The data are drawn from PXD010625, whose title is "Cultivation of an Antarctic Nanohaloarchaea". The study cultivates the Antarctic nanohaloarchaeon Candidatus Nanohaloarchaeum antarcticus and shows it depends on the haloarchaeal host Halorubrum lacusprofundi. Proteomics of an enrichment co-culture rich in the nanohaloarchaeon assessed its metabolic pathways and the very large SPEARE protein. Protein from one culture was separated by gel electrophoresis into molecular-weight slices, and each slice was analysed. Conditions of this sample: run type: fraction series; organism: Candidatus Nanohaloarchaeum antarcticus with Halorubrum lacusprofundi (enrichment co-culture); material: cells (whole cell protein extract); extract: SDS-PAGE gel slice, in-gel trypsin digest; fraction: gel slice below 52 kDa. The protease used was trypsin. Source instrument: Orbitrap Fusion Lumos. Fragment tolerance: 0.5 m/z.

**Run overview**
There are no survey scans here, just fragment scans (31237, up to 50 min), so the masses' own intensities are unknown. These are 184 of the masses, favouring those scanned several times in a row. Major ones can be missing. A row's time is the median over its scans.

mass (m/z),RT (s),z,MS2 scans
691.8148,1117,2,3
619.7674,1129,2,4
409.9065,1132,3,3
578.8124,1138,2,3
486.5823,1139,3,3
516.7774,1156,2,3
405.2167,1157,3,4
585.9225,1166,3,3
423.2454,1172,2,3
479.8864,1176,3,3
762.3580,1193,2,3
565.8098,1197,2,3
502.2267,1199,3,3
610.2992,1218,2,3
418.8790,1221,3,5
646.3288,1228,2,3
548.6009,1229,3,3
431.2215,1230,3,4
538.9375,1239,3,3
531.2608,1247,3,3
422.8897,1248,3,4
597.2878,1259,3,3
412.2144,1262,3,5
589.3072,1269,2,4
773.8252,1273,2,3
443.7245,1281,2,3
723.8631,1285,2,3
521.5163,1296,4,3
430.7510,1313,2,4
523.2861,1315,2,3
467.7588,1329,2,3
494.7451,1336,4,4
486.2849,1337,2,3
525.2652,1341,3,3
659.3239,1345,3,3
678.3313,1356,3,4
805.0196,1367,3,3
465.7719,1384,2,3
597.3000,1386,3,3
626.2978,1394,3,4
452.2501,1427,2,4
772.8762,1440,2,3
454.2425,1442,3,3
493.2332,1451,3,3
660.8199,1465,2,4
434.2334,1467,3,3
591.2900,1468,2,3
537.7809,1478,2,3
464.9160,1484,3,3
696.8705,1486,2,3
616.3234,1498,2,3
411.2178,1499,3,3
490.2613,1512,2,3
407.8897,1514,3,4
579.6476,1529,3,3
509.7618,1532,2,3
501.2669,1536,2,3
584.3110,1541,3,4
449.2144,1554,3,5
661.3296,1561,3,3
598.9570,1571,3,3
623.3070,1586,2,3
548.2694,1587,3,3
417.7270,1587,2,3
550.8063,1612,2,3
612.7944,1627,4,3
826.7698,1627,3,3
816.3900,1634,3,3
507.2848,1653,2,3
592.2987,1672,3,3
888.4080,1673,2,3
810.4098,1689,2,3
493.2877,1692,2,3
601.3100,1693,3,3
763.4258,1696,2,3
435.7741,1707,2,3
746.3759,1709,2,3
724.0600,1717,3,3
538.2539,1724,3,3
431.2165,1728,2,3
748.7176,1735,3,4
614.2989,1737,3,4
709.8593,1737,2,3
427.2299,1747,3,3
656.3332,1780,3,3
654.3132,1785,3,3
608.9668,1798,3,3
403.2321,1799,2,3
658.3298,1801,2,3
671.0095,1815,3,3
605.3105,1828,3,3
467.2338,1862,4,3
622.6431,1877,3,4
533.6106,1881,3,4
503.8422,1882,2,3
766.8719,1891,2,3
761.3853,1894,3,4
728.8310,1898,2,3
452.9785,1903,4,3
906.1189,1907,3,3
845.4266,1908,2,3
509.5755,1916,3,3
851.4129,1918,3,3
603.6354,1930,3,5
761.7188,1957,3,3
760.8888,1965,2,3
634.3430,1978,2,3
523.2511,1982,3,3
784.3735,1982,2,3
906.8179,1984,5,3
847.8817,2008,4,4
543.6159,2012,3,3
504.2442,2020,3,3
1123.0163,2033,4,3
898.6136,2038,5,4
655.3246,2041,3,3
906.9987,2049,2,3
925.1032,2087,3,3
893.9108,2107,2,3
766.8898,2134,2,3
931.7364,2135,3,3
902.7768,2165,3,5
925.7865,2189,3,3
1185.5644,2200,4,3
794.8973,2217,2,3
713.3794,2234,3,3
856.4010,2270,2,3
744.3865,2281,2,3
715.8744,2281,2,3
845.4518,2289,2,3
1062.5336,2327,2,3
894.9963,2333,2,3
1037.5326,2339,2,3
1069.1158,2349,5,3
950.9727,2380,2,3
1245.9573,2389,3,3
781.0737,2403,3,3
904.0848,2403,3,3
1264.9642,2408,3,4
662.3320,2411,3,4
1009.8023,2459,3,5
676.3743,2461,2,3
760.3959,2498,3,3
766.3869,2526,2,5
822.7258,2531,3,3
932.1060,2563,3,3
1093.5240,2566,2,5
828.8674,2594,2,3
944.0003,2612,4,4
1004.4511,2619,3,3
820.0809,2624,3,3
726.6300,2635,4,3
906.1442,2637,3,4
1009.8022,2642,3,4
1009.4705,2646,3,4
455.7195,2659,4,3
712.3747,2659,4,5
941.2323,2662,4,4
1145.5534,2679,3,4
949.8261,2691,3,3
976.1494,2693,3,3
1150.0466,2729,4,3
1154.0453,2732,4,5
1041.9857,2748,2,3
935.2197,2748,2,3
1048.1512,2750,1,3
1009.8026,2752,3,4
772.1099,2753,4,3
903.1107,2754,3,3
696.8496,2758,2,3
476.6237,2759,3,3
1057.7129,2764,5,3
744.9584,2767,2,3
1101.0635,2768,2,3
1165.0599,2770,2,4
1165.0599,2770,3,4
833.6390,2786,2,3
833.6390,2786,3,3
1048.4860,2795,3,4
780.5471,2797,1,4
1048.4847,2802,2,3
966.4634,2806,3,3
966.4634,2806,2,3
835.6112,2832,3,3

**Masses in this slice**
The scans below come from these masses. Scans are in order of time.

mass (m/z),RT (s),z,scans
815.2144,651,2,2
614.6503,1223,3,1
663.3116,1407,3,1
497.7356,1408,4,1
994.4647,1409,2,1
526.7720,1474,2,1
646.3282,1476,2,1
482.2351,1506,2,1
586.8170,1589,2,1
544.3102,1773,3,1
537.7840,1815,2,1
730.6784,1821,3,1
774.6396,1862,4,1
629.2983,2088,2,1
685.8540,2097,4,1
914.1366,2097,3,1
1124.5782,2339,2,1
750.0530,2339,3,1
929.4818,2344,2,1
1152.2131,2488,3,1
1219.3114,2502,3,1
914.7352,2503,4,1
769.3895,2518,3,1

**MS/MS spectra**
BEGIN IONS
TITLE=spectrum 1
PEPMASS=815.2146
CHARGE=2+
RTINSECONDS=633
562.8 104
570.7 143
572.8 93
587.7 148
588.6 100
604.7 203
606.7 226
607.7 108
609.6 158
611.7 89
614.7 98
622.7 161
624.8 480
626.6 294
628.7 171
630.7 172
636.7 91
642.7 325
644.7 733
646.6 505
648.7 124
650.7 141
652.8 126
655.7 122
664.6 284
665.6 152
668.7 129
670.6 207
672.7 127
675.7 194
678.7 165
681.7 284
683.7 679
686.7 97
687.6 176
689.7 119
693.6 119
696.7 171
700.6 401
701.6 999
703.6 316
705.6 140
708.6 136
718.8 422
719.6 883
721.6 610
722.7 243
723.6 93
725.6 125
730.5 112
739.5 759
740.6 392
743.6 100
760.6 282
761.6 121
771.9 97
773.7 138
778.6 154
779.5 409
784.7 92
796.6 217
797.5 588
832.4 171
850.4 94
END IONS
Peak assignments: none made
Candidate peptides: unassigned

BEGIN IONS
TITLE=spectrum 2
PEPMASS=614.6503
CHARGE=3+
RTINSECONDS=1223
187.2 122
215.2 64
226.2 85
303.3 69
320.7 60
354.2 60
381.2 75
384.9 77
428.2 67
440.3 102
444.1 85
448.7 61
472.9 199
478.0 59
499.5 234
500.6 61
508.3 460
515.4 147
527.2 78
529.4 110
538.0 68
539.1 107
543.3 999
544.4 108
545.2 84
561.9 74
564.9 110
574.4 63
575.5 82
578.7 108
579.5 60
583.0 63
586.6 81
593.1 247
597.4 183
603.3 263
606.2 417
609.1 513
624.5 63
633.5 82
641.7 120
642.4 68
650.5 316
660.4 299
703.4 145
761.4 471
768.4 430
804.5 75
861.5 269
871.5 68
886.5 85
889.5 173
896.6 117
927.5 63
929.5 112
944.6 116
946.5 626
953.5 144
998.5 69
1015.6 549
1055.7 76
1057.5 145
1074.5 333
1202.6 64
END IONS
Peak assignments: 303.3 (y2 +QR); 440.3 (y3 +H); 603.3 (y4 +Y); 660.4 (y5 +G); 761.4 (y6 +T); 381.2 (y6++); 889.5 (y7 +Q); 946.5 (y8 +G); 1074.5 (y9 +Q); 538.0 (y9++); 1202.6 (y10 +Q); 650.5 (y11++ +P); 543.3 (b5); 320.7 (b6++ +P); 768.4 (b7 +Q); 384.9 (b7++); 896.6 (b8 +Q); 448.7 (b8++); 953.5 (b9 +G); 871.5 (y7-H2O); 929.5 (y8-NH3); 1057.5 (y9-NH3); 583.0 (b11-H2O++); 544.4 (b5 iso1)
Candidate peptides:
1. VRSTVPQQGQTGYHQR | confident, 99%

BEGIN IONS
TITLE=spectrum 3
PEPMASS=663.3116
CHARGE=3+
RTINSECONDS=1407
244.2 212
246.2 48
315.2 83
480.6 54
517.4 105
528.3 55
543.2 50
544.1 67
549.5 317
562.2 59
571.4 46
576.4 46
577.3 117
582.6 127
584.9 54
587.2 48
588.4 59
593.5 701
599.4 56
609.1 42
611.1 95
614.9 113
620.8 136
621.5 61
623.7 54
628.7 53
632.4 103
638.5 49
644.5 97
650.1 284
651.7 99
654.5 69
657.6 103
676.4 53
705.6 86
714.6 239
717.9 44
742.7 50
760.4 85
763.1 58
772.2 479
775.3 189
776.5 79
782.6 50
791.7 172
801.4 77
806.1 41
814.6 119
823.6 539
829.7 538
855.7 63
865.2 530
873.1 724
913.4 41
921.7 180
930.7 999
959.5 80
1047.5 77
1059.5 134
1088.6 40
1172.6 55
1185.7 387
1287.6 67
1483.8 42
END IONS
Peak assignments: 517.4 (y4); 632.4 (y5 +D); 760.4 (y6 +K); 959.5 (y8 +KA); 480.6 (y8++); 1088.6 (y9 +E); 1185.7 (y10 +P); 593.5 (y10++); 650.1 (y11++ +L); 714.6 (y12++ +E); 772.2 (y13++ +D); 829.7 (y14++ +D); 873.1 (y15++ +S); 582.6 (y15+++); 930.7 (y16++ +D); 620.8 (y16+++); 644.5 (y17+++ +A); 244.2 (b3 +GAD); 614.9 (b12++); 814.6 (y7-NH3); 705.6 (y12-H2O++); 763.1 (y13-H2O++); 921.7 (y16-H2O++); 543.2 (b6-H2O); 775.3 (a8); 657.6 (p-H2O+++)
Candidate peptides:
1. GADSDDELPEKAKDNVER | confident, 99%

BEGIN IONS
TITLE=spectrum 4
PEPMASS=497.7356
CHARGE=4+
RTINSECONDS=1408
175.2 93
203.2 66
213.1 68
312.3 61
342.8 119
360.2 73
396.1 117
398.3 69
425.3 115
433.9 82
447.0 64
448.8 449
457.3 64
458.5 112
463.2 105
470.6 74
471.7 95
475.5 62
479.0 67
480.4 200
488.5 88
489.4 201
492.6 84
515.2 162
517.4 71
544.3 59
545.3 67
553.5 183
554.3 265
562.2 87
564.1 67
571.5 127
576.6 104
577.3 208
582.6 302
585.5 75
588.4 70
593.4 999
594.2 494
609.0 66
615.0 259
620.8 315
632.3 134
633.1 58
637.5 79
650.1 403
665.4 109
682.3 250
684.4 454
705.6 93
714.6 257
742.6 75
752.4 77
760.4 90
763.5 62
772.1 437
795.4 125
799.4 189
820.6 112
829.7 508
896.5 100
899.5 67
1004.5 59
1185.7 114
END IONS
Same neutral mass as scan 3, in a different charge state and at about the same time. The peaks in common include that scan's y10, y10++, y11++, y12++, y13++, y14++, y15+++ and y16+++.
Peak assignments: 175.2 (y1 +R); 517.4 (y4 +NVE); 632.3 (y5 +D); 760.4 (y6 +K); 480.4 (y8++ +KA); 1185.7 (y10 +PE); 593.4 (y10++); 396.1 (y10+++); 650.1 (y11++ +L); 433.9 (y11+++); 714.6 (y12++ +E); 772.1 (y13++ +D); 829.7 (y14++ +D); 553.5 (y14+++); 582.6 (y15+++ +S); 620.8 (y16+++ +D); 615.0 (b12++); 705.6 (y12-H2O++); 820.6 (y14-H2O++); 515.2 (b10++ or y13+++); 633.1 (y5 iso1)
Candidate peptides:
1. GADSDDELPEKAKDNVER | confident, 99%

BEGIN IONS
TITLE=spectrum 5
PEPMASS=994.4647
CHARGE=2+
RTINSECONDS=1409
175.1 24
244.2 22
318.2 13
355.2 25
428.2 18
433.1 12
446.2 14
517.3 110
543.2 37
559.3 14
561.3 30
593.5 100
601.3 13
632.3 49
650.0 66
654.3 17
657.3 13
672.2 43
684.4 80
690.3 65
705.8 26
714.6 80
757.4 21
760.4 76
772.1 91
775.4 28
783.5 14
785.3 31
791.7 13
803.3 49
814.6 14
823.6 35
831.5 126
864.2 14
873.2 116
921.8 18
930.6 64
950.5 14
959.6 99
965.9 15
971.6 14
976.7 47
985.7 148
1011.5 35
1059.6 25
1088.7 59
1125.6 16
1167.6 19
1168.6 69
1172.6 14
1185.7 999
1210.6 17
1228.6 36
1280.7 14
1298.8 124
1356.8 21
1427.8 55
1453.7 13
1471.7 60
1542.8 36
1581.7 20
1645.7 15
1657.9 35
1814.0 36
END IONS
The same neutral mass as scan 4, at another charge and at about the same time. The peaks in common include that scan's y4, y5, y6, y10, y10++, y11++, y12++ and y13++.
Peak assignments: 175.1 (y1 +R); 517.3 (y4 +NVE); 632.3 (y5 +D); 760.4 (y6 +K); 831.5 (y7 +A); 959.6 (y8 +K); 1088.7 (y9 +E); 1185.7 (y10 +P); 593.5 (y10++); 1298.8 (y11 +L); 650.0 (y11++); 1427.8 (y12 +E); 714.6 (y12++); 1542.8 (y13 +D); 772.1 (y13++); 1657.9 (y14 +D); 873.2 (y15++ +S); 930.6 (y16++ +D); 244.2 (b3 +GAD); 446.2 (b5 +SD); 561.3 (b6 +D); 690.3 (b7 +E); 803.3 (b8 +L); 1228.6 (b12); 1356.8 (b13 +K); 1471.7 (b14 +D); 1814.0 (b17 +NVE); 1167.6 (y10-H2O); 1168.6 (y10-NH3); 428.2 (b5-H2O); 543.2 (b6-H2O); 672.2 (b7-H2O); 785.3 (b8-H2O); 1011.5 (b10-H2O); 1210.6 (b12-H2O); 1453.7 (b14-H2O); 775.4 (a8); 985.7 (p-H2O++)
Candidate peptides:
1. GADSDDELPEKAKDNVER | confident, 99%

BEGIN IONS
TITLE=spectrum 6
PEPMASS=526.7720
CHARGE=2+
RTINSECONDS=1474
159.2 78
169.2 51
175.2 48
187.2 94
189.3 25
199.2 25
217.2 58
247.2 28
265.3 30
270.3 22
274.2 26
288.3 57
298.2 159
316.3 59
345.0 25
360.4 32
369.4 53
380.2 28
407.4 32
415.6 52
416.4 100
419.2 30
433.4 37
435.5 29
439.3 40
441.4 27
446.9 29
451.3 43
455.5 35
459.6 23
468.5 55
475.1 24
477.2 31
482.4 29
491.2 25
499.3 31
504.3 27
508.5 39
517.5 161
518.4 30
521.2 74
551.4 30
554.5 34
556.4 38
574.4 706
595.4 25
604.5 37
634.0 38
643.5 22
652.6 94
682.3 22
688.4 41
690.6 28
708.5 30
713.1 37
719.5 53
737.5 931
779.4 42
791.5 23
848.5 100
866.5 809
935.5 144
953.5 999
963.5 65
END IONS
Peak assignments: 175.2 (y1 +R); 416.4 (y3 +QL); 517.5 (y4 +T); 574.4 (y5 +G); 737.5 (y6 +Y); 866.5 (y7 +E); 953.5 (y8 +S); 187.2 (b2 +VS); 316.3 (b3 +E); 270.3 (y2-H2O); 499.3 (y4-H2O); 556.4 (y5-H2O); 719.5 (y6-H2O); 848.5 (y7-H2O); 935.5 (y8-H2O); 169.2 (b2-H2O); 298.2 (b3-H2O); 159.2 (a2); 451.3 (a4)
Candidate peptides:
1. VSEYGTQLR | confident, 99%

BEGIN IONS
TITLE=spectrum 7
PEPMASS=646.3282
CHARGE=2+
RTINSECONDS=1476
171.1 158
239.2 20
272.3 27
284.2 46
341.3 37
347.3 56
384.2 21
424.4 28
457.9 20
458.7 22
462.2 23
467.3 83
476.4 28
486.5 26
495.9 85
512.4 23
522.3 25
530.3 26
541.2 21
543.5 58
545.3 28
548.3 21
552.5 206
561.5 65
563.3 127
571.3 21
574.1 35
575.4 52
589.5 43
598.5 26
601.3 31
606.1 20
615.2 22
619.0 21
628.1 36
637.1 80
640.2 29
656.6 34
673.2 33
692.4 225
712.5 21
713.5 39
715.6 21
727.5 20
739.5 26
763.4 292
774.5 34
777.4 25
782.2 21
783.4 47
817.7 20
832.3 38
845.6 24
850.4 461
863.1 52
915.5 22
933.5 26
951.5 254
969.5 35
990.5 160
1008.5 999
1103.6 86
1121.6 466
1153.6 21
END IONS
Peak assignments: 347.3 (y3 +ATR); 462.2 (y4 +D); 563.3 (y5 +T); 692.4 (y6 +E); 763.4 (y7 +A); 850.4 (y8 +S); 951.5 (y9 +T); 1008.5 (y10 +G); 1121.6 (y11 +L); 171.1 (b2 +AV); 284.2 (b3 +L); 341.3 (b4 +G); 545.3 (y5-H2O); 933.5 (y9-H2O); 467.3 (y9-H2O++); 990.5 (y10-H2O); 495.9 (y10-H2O++); 1103.6 (y11-H2O); 552.5 (y11-H2O++); 424.4 (b5-H2O); 637.1 (p-H2O++)
Candidate peptides:
1. AVLGTSAETDATR | confident, 99%

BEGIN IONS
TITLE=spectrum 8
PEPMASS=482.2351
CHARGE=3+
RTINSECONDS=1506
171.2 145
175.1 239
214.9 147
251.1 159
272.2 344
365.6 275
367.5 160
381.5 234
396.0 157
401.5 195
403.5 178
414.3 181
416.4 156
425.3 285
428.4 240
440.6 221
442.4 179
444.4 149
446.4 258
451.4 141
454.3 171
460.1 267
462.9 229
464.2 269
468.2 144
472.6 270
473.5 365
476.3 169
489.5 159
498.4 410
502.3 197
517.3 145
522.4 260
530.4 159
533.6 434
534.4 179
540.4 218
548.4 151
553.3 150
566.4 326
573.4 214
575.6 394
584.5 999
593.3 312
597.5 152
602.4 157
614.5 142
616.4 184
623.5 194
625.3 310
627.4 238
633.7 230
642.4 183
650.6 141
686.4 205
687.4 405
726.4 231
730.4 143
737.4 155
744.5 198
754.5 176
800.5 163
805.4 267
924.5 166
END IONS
Peak assignments: none made
Candidate peptides: unassigned

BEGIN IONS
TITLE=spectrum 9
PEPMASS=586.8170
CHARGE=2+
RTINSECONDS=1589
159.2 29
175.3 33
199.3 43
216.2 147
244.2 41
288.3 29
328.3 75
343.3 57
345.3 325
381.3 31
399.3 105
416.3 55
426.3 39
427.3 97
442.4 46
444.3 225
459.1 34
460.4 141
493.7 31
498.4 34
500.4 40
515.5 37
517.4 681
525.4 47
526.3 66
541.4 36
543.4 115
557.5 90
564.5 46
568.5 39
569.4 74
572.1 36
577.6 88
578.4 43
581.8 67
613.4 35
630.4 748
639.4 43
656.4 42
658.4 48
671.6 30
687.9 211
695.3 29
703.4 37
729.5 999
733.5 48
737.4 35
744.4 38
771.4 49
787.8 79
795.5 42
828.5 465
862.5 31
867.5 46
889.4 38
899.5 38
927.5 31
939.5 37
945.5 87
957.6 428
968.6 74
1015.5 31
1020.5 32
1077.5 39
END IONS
Peak assignments: 175.3 (y1 +R); 460.4 (y4 +PST); 517.4 (y5 +G); 630.4 (y6 +L); 729.5 (y7 +V); 828.5 (y8 +V); 957.6 (y9 +E); 216.2 (b2 +TN); 345.3 (b3 +E); 444.3 (b4 +V); 543.4 (b5 +V); 656.4 (b6 +L); 442.4 (y4-H2O); 500.4 (y5-NH3); 613.4 (y6-NH3); 939.5 (y9-H2O); 199.3 (b2-NH3); 328.3 (b3-NH3); 426.3 (b4-H2O); 427.3 (b4-NH3); 525.4 (b5-H2O); 526.3 (b5-NH3); 639.4 (b6-NH3); 416.3 (a4)
Candidate peptides:
1. TNEVVLGPSTR | confident, 99%

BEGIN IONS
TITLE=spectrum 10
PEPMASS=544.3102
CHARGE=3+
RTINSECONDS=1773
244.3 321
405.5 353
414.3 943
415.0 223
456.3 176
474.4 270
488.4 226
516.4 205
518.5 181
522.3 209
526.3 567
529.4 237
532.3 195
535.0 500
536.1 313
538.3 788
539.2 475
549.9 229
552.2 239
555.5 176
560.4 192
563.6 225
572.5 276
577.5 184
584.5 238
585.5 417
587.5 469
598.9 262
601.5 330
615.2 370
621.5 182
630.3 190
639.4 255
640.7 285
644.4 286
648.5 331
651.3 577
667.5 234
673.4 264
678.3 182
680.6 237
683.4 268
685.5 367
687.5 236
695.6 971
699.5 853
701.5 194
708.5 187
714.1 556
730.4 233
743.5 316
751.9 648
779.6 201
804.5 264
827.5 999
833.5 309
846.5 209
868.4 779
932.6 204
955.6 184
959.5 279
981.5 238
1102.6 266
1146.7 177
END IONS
Peak assignments: 244.3 (y2 +PK); 488.4 (y4 +PF); 699.5 (y6 +PN); 827.5 (y7 +K); 414.3 (y7++); 955.6 (y8 +Q); 1102.6 (y9 +F); 552.2 (y9++); 601.5 (y10++ +V); 695.6 (y12++ +GM); 751.9 (y13++ +I); 529.4 (b5); 804.5 (b7 +FQ); 932.6 (b8 +K); 572.5 (b10++ +PN); 563.6 (b10-H2O++); 538.3 (p-H2O+++)
Candidate peptides:
1. KIGMVFQKPNPFPK | confident, 98%

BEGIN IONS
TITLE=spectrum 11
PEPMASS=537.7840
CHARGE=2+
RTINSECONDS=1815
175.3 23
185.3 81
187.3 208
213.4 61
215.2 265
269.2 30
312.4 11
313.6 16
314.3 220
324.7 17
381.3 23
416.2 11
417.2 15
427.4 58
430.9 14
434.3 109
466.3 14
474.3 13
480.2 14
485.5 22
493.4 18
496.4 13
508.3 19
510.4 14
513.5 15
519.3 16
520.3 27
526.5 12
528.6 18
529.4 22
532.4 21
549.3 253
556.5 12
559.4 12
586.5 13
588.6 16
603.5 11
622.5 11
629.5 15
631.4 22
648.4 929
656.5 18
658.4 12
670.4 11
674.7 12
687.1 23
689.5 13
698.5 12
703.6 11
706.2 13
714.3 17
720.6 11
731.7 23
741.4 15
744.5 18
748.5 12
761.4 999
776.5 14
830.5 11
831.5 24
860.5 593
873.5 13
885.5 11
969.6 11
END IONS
Peak assignments: 175.3 (y1 +R); 434.3 (y3 +C[+57.0215]V); 549.3 (y4 +D); 648.4 (y5 +V); 761.4 (y6 +I); 381.3 (y6++); 860.5 (y7 +V); 215.2 (b2 +DV); 314.3 (b3 +V); 427.4 (b4 +I); 532.4 (y4-NH3); 631.4 (y5-NH3); 187.3 (a2)
Candidate peptides:
1. DVVIVDC[+57.0215]VR | confident, 99%

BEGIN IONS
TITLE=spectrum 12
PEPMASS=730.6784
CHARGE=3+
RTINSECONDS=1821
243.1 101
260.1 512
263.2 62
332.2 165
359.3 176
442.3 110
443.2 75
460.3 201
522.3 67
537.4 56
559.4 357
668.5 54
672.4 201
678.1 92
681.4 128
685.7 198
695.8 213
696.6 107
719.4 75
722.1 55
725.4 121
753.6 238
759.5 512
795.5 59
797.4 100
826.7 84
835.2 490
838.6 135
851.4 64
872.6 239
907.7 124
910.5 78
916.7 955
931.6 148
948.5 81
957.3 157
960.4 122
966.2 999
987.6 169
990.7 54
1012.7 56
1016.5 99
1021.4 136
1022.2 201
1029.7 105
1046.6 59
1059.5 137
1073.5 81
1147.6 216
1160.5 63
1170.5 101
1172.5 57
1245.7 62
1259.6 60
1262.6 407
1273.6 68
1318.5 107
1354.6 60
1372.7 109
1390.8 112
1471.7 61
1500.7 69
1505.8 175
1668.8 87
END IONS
Peak assignments: 332.2 (y3 +GQK); 460.3 (y4 +Q); 559.4 (y5 +V); 672.4 (y6 +I); 759.5 (y7 +S); 872.6 (y8 +L); 987.6 (y9 +D); 1147.6 (y10 +C[+57.0215]); 1262.6 (y11 +D); 1390.8 (y12 +K); 695.8 (y12++); 1505.8 (y13 +D); 753.6 (y13++); 1668.8 (y14 +Y); 835.2 (y14++); 916.7 (y15++ +Y); 966.2 (y16++ +V); 260.1 (b2 +MQ); 359.3 (b3 +V); 522.3 (b4 +Y); 1318.5 (b10); 442.3 (y4-H2O); 1245.7 (y11-NH3); 1372.7 (y12-H2O); 907.7 (y15-H2O++); 243.1 (b2-NH3); 910.5 (b7-H2O); 1500.7 (b12-H2O)
Candidate peptides:
1. MQVYYDKDC[+57.0215]DLSIVQGQK | confident, 99%

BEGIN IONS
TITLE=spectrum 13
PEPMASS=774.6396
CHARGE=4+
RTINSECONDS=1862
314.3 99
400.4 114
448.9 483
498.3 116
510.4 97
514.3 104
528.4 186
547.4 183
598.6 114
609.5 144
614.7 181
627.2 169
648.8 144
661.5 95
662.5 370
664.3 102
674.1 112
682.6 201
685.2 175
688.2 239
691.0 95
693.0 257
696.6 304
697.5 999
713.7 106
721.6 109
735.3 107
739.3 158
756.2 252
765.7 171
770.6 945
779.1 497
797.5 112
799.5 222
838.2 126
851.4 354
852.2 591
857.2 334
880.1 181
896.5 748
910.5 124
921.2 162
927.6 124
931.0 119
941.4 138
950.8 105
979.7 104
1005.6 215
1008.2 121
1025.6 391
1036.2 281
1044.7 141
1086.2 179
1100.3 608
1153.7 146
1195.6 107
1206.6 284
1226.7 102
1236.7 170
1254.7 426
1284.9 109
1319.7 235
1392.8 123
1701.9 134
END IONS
Peak assignments: 547.4 (y5); 662.5 (y6 +D); 799.5 (y7 +H); 400.4 (y7++); 896.5 (y8 +P); 448.9 (y8++); 1195.6 (y12); 598.6 (y12++); 697.5 (y14++ +PT); 779.1 (y15++ +Y); 921.2 (y17++ +HF); 614.7 (y17+++); 797.5 (b7); 910.5 (b8 +L); 1025.6 (b9 +D); 1153.7 (b10 +Q); 1254.7 (b11 +T); 696.6 (b12++ +H); 1701.9 (b14 +FY); 851.4 (b14++); 950.8 (b16++ +PT); 1036.2 (b19++ +GGG); 1100.3 (b20++ +Q); 1236.7 (b11-H2O); 1226.7 (a11)
Candidate peptides:
1. VLDDRVVLDQTHFYPTGGGQPHDTGTLR selected as M+1 | confident, 99%

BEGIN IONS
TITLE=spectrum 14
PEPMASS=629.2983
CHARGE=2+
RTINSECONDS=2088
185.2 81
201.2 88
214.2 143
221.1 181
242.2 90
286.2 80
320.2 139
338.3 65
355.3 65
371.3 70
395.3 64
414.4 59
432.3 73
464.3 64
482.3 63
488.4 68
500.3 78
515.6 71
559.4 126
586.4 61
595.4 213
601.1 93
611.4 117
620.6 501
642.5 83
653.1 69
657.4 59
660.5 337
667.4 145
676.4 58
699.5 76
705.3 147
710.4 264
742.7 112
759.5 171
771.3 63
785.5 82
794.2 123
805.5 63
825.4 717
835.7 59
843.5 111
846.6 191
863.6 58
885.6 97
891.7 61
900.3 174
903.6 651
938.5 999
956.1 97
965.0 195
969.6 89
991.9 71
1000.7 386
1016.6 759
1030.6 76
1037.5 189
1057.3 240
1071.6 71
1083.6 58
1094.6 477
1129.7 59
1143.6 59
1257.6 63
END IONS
Peak assignments: 432.3 (y3 +WAR); 595.4 (y4 +Y); 710.4 (y5 +D); 825.4 (y6 +D); 938.5 (y7 +L); 1037.5 (y8 +V); 1094.6 (y9 +G); 221.1 (b2 +YG); 320.2 (b3 +V); 1083.6 (b9); 620.6 (p-H2O++)
Candidate peptides:
1. YGVLDDYWAR | confident, 99%

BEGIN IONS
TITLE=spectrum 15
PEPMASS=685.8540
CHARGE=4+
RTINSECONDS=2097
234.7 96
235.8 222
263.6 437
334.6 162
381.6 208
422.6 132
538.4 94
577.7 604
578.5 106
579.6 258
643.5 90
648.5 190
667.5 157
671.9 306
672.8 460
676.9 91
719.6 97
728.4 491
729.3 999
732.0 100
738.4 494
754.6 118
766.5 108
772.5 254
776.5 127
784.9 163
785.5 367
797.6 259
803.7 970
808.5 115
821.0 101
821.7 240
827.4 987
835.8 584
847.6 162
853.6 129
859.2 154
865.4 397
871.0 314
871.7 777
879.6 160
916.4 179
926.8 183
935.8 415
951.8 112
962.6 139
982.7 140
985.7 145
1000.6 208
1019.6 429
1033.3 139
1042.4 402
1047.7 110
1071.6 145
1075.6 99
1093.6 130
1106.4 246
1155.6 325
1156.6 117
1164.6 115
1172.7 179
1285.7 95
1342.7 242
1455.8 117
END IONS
Peak assignments: 381.6 (y3 +FSK); 577.7 (y5 +PV); 648.5 (y6 +A); 776.5 (y7 +Q); 847.6 (y8 +A); 962.6 (y9 +D); 1019.6 (y10 +G); 1285.7 (y12 +EH); 1342.7 (y13 +G); 671.9 (y13++); 784.9 (y15++ +IL); 835.8 (y16++ +T); 871.0 (y17++ +A); 935.8 (y18++ +E); 1042.4 (y20++ +NV); 1106.4 (y21++ +K); 1155.6 (y22++ +V); 865.4 (y25+++ +DAP); 772.5 (b7); 1000.6 (b9 +VE); 1071.6 (b10 +A); 1172.7 (b11 +T); 926.8 (y18-H2O++); 1033.3 (y20-H2O++); 853.6 (b8-H2O); 643.5 (b12++ or y12++); 719.6 (b14-H2O++ or y14-H2O++); 728.4 (y14++ or b14++); 754.6 (b7-H2O or b22+++); 1455.8 (y14 or b14); 578.5 (y5 iso1)
Candidate peptides:
1. FDAPVKNVEATILGEHGDAQAPVFSK | confident, 99%

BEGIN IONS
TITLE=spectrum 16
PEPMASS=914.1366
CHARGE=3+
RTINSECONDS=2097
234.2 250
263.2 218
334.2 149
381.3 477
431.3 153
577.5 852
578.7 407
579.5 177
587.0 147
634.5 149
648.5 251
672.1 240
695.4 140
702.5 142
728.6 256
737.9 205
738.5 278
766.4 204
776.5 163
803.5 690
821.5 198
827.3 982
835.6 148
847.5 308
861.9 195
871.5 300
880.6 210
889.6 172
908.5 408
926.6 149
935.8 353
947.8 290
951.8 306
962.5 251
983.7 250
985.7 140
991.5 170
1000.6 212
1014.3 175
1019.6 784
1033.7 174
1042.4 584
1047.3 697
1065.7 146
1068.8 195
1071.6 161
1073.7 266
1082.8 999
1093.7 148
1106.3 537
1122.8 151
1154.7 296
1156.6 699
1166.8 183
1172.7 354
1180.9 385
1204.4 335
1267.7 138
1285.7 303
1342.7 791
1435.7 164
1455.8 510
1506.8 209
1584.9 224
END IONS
The same neutral mass as scan 15, at another charge and at about the same time. Shared peaks include scan 15's y9, y10, y13, y13++, y16++, y18++, y20++ and y21++.
Peak assignments: 234.2 (y2 +SK); 381.3 (y3 +F); 577.5 (y5 +PV); 648.5 (y6 +A); 776.5 (y7 +Q); 847.5 (y8 +A); 962.5 (y9 +D); 1019.6 (y10 +G); 1156.6 (y11 +H); 1342.7 (y13 +GE); 672.1 (y13++); 1455.8 (y14 +L); 835.6 (y16++ +TI); 935.8 (y18++ +EA); 1042.4 (y20++ +NV); 695.4 (y20+++); 1106.3 (y21++ +K); 737.9 (y21+++); 1204.4 (y23++ +PV); 803.5 (y23+++); 263.2 (b2 +FD); 334.2 (b3 +A); 431.3 (b4 +P); 871.5 (b8); 1000.6 (b9 +E); 1071.6 (b10 +A); 1172.7 (b11 +T); 587.0 (b11++); 1584.9 (b15); 947.8 (b18++ +HGD); 1047.3 (b20++ +AQ); 1082.8 (b21++ +A); 1180.9 (b23++ +PV); 926.6 (y18-H2O++); 1154.7 (b11-H2O); 1073.7 (b21-H2O++); 728.6 (y14++ or b14++); 861.9 (b16++ or y17-H2O++); 1267.7 (b12-H2O or y12-H2O); 1285.7 (y12 or b12); 908.5 (p-H2O+++); 578.7 (y5 iso1)
Candidate peptides:
1. FDAPVKNVEATILGEHGDAQAPVFSK | confident, 99%

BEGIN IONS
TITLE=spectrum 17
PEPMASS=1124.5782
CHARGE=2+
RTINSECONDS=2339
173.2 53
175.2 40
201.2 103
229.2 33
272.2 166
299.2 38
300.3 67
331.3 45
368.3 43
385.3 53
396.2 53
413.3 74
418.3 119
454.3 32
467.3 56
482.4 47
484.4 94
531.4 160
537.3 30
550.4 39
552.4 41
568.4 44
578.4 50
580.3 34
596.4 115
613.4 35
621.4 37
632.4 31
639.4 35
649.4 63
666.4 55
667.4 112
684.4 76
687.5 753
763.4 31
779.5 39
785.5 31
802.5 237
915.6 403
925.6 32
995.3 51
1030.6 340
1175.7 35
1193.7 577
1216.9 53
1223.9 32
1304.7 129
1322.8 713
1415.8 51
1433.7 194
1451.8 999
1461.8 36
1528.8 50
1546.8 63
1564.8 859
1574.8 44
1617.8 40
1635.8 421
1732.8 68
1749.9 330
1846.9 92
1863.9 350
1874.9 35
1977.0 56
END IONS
Peak assignments: 175.2 (y1 +R); 331.3 (y3 +GV); 418.3 (y4 +S); 531.4 (y5 +I); 687.5 (y7 +GV); 802.5 (y8 +D); 915.6 (y9 +I); 1030.6 (y10 +D); 1193.7 (y11 +Y); 1322.8 (y12 +E); 1451.8 (y13 +E); 1564.8 (y14 +L); 1635.8 (y15 +A); 1749.9 (y16 +N); 1863.9 (y17 +N); 1977.0 (y18 +L); 201.2 (b2 +TV); 272.2 (b3 +A); 385.3 (b4 +L); 684.4 (b7 +NNA); 785.5 (y8-NH3); 1175.7 (y11-H2O); 1304.7 (y12-H2O); 1433.7 (y13-H2O); 1546.8 (y14-H2O); 1617.8 (y15-H2O); 1732.8 (y16-NH3); 1846.9 (y17-NH3); 368.3 (b4-NH3); 482.4 (b5-NH3); 596.4 (b6-NH3); 666.4 (b7-H2O); 667.4 (b7-NH3); 779.5 (b8-H2O); 173.2 (a2)
Candidate peptides:
1. TVALNNALEEYDIDGVISGVR | confident, 99%

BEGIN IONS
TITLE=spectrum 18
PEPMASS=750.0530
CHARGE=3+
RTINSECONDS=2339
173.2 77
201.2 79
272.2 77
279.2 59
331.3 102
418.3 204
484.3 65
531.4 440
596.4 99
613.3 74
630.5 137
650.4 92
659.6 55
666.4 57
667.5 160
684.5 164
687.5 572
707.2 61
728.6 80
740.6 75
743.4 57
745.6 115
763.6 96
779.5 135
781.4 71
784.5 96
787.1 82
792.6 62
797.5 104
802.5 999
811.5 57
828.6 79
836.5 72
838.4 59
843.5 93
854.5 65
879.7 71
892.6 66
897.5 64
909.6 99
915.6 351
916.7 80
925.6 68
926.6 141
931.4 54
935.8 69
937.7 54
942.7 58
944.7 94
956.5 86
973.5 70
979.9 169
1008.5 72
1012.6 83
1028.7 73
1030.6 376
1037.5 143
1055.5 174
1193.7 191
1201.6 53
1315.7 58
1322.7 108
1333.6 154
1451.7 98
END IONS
The same neutral mass as scan 17, at another charge and at about the same time. Shared peaks include that scan's y5, y7, y8, y9, y10, y11, y12 and y13.
Peak assignments: 331.3 (y3 +GVR); 418.3 (y4 +S); 531.4 (y5 +I); 630.5 (y6 +V); 687.5 (y7 +G); 802.5 (y8 +D); 915.6 (y9 +I); 1030.6 (y10 +D); 1193.7 (y11 +Y); 1322.7 (y12 +E); 1451.7 (y13 +E); 201.2 (b2 +TV); 272.2 (b3 +A); 613.3 (b6 +LNN); 684.5 (b7 +A); 797.5 (b8 +L); 926.6 (b9 +E); 1055.5 (b10 +E); 1333.6 (b12 +YD); 781.4 (b14++ +ID); 784.5 (y8-H2O); 897.5 (y9-H2O); 1012.6 (y10-H2O); 596.4 (b6-NH3); 666.4 (b7-H2O); 779.5 (b8-H2O); 1201.6 (b11-NH3); 1315.7 (b12-H2O); 1028.7 (b20-H2O++); 173.2 (a2); 667.5 (b12++ or b7-NH3); 1037.5 (b20++ or b10-H2O); 916.7 (y9 iso1)
Candidate peptides:
1. TVALNNALEEYDIDGVISGVR | confident, 99%

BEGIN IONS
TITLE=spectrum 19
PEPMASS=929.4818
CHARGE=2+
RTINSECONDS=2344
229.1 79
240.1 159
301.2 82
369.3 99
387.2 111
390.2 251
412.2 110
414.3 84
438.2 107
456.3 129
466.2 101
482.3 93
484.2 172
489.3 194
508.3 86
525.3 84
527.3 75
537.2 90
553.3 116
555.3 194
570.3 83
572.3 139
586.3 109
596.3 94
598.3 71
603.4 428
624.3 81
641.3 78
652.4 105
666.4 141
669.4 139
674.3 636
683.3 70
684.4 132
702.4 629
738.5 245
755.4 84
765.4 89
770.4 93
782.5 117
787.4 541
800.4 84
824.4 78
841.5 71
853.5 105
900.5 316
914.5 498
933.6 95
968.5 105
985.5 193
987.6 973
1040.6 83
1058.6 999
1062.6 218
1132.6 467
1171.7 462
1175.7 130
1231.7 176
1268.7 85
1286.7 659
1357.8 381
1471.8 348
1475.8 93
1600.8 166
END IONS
Peak assignments: 390.2 (y4); 489.3 (y5 +V); 603.4 (y6 +N); 674.3 (y7 +A); 787.4 (y8 +L); 900.5 (y9 +L); 987.6 (y10 +S); 1058.6 (y11 +A); 1171.7 (y12 +L); 1286.7 (y13 +D); 1357.8 (y14 +A); 1471.8 (y15 +N); 1600.8 (y16 +E); 387.2 (b4); 572.3 (b6 +NA); 800.4 (b8 +DL); 770.4 (y8-NH3); 1040.6 (y11-H2O); 1268.7 (y13-H2O); 841.5 (y17-H2O++); 240.1 (b3-H2O); 369.3 (b4-H2O); 484.2 (b5-NH3); 555.3 (b6-NH3); 669.4 (b7-H2O); 782.5 (b8-H2O); 853.5 (b9-H2O); 586.3 (y6-NH3 or y12++)
Candidate peptides:
1. GTVENADLASLLANVGDAK | confident, 99%

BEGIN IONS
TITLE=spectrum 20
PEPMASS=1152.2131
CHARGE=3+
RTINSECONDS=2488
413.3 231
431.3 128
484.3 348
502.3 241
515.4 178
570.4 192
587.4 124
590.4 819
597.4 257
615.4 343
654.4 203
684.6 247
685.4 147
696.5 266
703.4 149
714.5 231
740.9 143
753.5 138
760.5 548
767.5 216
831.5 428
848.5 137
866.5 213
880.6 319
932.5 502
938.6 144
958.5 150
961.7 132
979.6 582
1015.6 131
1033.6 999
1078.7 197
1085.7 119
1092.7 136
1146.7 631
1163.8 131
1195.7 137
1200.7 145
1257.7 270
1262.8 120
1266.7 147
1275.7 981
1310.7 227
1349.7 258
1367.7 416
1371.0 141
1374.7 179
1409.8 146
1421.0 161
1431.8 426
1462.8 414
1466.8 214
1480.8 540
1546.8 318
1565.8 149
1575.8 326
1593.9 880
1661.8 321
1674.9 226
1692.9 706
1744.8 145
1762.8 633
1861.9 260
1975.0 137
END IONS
Peak assignments: 590.4 (y5); 703.4 (y6 +I); 760.5 (y7 +G); 831.5 (y8 +A); 932.5 (y9 +T); 1033.6 (y10 +T); 1146.7 (y11 +I); 1275.7 (y12 +E); 1374.7 (y13 +V); 1431.8 (y14 +G); 1546.8 (y15 +D); 1661.8 (y16 +D); 1762.8 (y17 +T); 1861.9 (y18 +V); 1975.0 (y19 +L); 1163.8 (y22++ +HTL); 1421.0 (y27++); 1085.7 (y31+++); 431.3 (b4); 502.3 (b5 +A); 615.4 (b6 +L); 714.5 (b7 +V); 1266.7 (b12); 1367.7 (b13 +T); 684.6 (b13++); 1480.8 (b14 +L); 740.9 (b14++); 1593.9 (b15 +L); 1692.9 (b16 +V); 1015.6 (y10-H2O); 1257.7 (y12-H2O); 413.3 (b4-H2O); 484.3 (b5-H2O); 597.4 (b6-H2O); 696.5 (b7-H2O); 1349.7 (b13-H2O); 1462.8 (b14-H2O); 1575.8 (b15-H2O)
Candidate peptides:
1. EADDALVSQAEHTLLVTDDGVEITTAGIHDFDG | confident, 99%

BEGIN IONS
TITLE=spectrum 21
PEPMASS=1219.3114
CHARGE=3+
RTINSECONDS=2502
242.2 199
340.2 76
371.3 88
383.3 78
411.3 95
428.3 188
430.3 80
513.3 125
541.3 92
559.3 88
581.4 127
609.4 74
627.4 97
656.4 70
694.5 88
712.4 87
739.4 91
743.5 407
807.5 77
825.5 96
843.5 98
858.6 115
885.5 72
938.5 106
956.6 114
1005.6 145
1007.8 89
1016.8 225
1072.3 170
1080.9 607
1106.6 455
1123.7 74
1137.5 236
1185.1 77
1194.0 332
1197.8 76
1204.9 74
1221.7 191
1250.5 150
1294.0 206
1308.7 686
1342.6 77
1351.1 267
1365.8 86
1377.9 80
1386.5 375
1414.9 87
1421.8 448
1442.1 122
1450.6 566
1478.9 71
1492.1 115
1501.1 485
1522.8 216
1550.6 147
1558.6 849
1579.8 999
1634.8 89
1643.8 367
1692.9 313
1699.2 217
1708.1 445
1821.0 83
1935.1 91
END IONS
Peak assignments: 430.3 (y4); 559.3 (y5 +E); 743.5 (y7 +AI); 858.6 (y8 +D); 1005.6 (y9 +F); 1106.6 (y10 +T); 1221.7 (y11 +D); 1308.7 (y12 +S); 1522.8 (y14 +TL); 1579.8 (y15 +G); 1692.9 (y16 +I); 1821.0 (y17 +Q); 1935.1 (y18 +N); 1016.8 (y19++ +P); 1080.9 (y20++ +K); 1137.5 (y21++ +I); 1194.0 (y22++ +L); 1250.5 (y23++ +I); 1294.0 (y24++ +S); 1351.1 (y25++ +N); 1386.5 (y26++ +A); 1450.6 (y28++ +GA); 1501.1 (y29++ +T); 1558.6 (y30++ +D); 1643.8 (y32++ +GI); 1708.1 (y33++ +E); 242.2 (b2 +LQ); 371.3 (b3 +E); 428.3 (b4 +G); 541.3 (b5 +I); 656.4 (b6 +D); 885.5 (b9 +TGA); 956.6 (b10 +A); 1007.8 (y19-H2O++); 1699.2 (y33-H2O++); 411.3 (b4-NH3); 739.4 (b7-H2O); 938.5 (b10-H2O); 1365.8 (b14-H2O); 1478.9 (b15-H2O); 513.3 (a5); 1421.8 (y13 or y27++)
Candidate peptides:
1. LQEGIDTGAANSILIKPNQIGTLSDTFDAIELAAR | confident, 99%

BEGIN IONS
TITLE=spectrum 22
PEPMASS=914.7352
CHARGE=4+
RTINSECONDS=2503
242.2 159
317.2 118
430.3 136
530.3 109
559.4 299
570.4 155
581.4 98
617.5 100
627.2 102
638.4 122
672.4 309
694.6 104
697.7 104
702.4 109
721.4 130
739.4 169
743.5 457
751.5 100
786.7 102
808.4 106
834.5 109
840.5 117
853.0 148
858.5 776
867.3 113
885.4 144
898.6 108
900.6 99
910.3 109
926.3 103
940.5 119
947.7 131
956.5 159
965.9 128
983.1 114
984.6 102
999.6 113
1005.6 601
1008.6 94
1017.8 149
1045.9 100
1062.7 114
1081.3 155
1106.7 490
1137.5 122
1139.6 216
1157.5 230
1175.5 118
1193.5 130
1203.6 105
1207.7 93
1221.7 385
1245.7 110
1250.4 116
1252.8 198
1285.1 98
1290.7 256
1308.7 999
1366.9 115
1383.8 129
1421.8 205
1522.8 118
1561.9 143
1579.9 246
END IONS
The same neutral mass as scan 21, at another charge and at about the same time. Shared peaks include scan 21's y9, y10, y11, y12, y14, y15, y21++ and y23++.
Peak assignments: 317.2 (y3 +AAR); 430.3 (y4 +L); 559.4 (y5 +E); 672.4 (y6 +I); 743.5 (y7 +A); 858.5 (y8 +D); 1005.6 (y9 +F); 1106.7 (y10 +T); 1221.7 (y11 +D); 1308.7 (y12 +S); 1522.8 (y14 +TL); 1579.9 (y15 +G); 1137.5 (y21++); 1250.4 (y23++ +IL); 242.2 (b2 +LQ); 885.4 (b9); 956.5 (b10 +A); 1157.5 (b12 +NS); 1383.8 (b14 +IL); 840.5 (y8-H2O); 1290.7 (y12-H2O); 638.4 (b6-H2O); 739.4 (b7-H2O); 1139.6 (b12-H2O); 1421.8 (y13 or y27++)
Candidate peptides:
1. LQEGIDTGAANSILIKPNQIGTLSDTFDAIELAAR | confident, 99%

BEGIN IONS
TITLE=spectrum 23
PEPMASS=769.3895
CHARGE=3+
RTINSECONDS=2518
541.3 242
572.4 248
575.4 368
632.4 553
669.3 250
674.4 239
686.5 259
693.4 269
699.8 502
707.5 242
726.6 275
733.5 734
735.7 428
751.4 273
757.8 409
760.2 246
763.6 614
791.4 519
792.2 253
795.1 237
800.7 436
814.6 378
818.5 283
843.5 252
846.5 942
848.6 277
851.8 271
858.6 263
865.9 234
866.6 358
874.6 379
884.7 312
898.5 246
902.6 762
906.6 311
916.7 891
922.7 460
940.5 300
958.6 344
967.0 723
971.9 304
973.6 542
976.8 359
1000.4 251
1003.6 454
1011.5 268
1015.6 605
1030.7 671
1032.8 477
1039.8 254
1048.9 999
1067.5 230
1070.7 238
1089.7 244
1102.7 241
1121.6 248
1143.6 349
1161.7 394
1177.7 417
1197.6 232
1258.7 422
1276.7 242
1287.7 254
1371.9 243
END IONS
Peak assignments: none made
Candidate peptides: unassigned

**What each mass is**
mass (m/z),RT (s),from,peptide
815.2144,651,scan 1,unknown
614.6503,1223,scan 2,VRSTVPQQGQTGYHQR
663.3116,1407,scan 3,GADSDDELPEKAKDNVER
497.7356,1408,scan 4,GADSDDELPEKAKDNVER
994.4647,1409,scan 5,GADSDDELPEKAKDNVER
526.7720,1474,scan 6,VSEYGTQLR
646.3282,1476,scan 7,AVLGTSAETDATR
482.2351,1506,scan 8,unknown
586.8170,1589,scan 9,TNEVVLGPSTR
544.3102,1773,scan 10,KIGMVFQKPNPFPK
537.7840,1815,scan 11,DVVIVDC[+57.0215]VR
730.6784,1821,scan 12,MQVYYDKDC[+57.0215]DLSIVQGQK
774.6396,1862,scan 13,VLDDRVVLDQTHFYPTGGGQPHDTGTLR selected as M+1
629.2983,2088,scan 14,YGVLDDYWAR
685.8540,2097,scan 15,FDAPVKNVEATILGEHGDAQAPVFSK
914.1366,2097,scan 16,FDAPVKNVEATILGEHGDAQAPVFSK
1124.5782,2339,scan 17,TVALNNALEEYDIDGVISGVR
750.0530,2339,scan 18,TVALNNALEEYDIDGVISGVR
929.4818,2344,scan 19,GTVENADLASLLANVGDAK
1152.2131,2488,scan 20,EADDALVSQAEHTLLVTDDGVEITTAGIHDFDG
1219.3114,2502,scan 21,LQEGIDTGAANSILIKPNQIGTLSDTFDAIELAAR
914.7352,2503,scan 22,LQEGIDTGAANSILIKPNQIGTLSDTFDAIELAAR
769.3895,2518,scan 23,unknown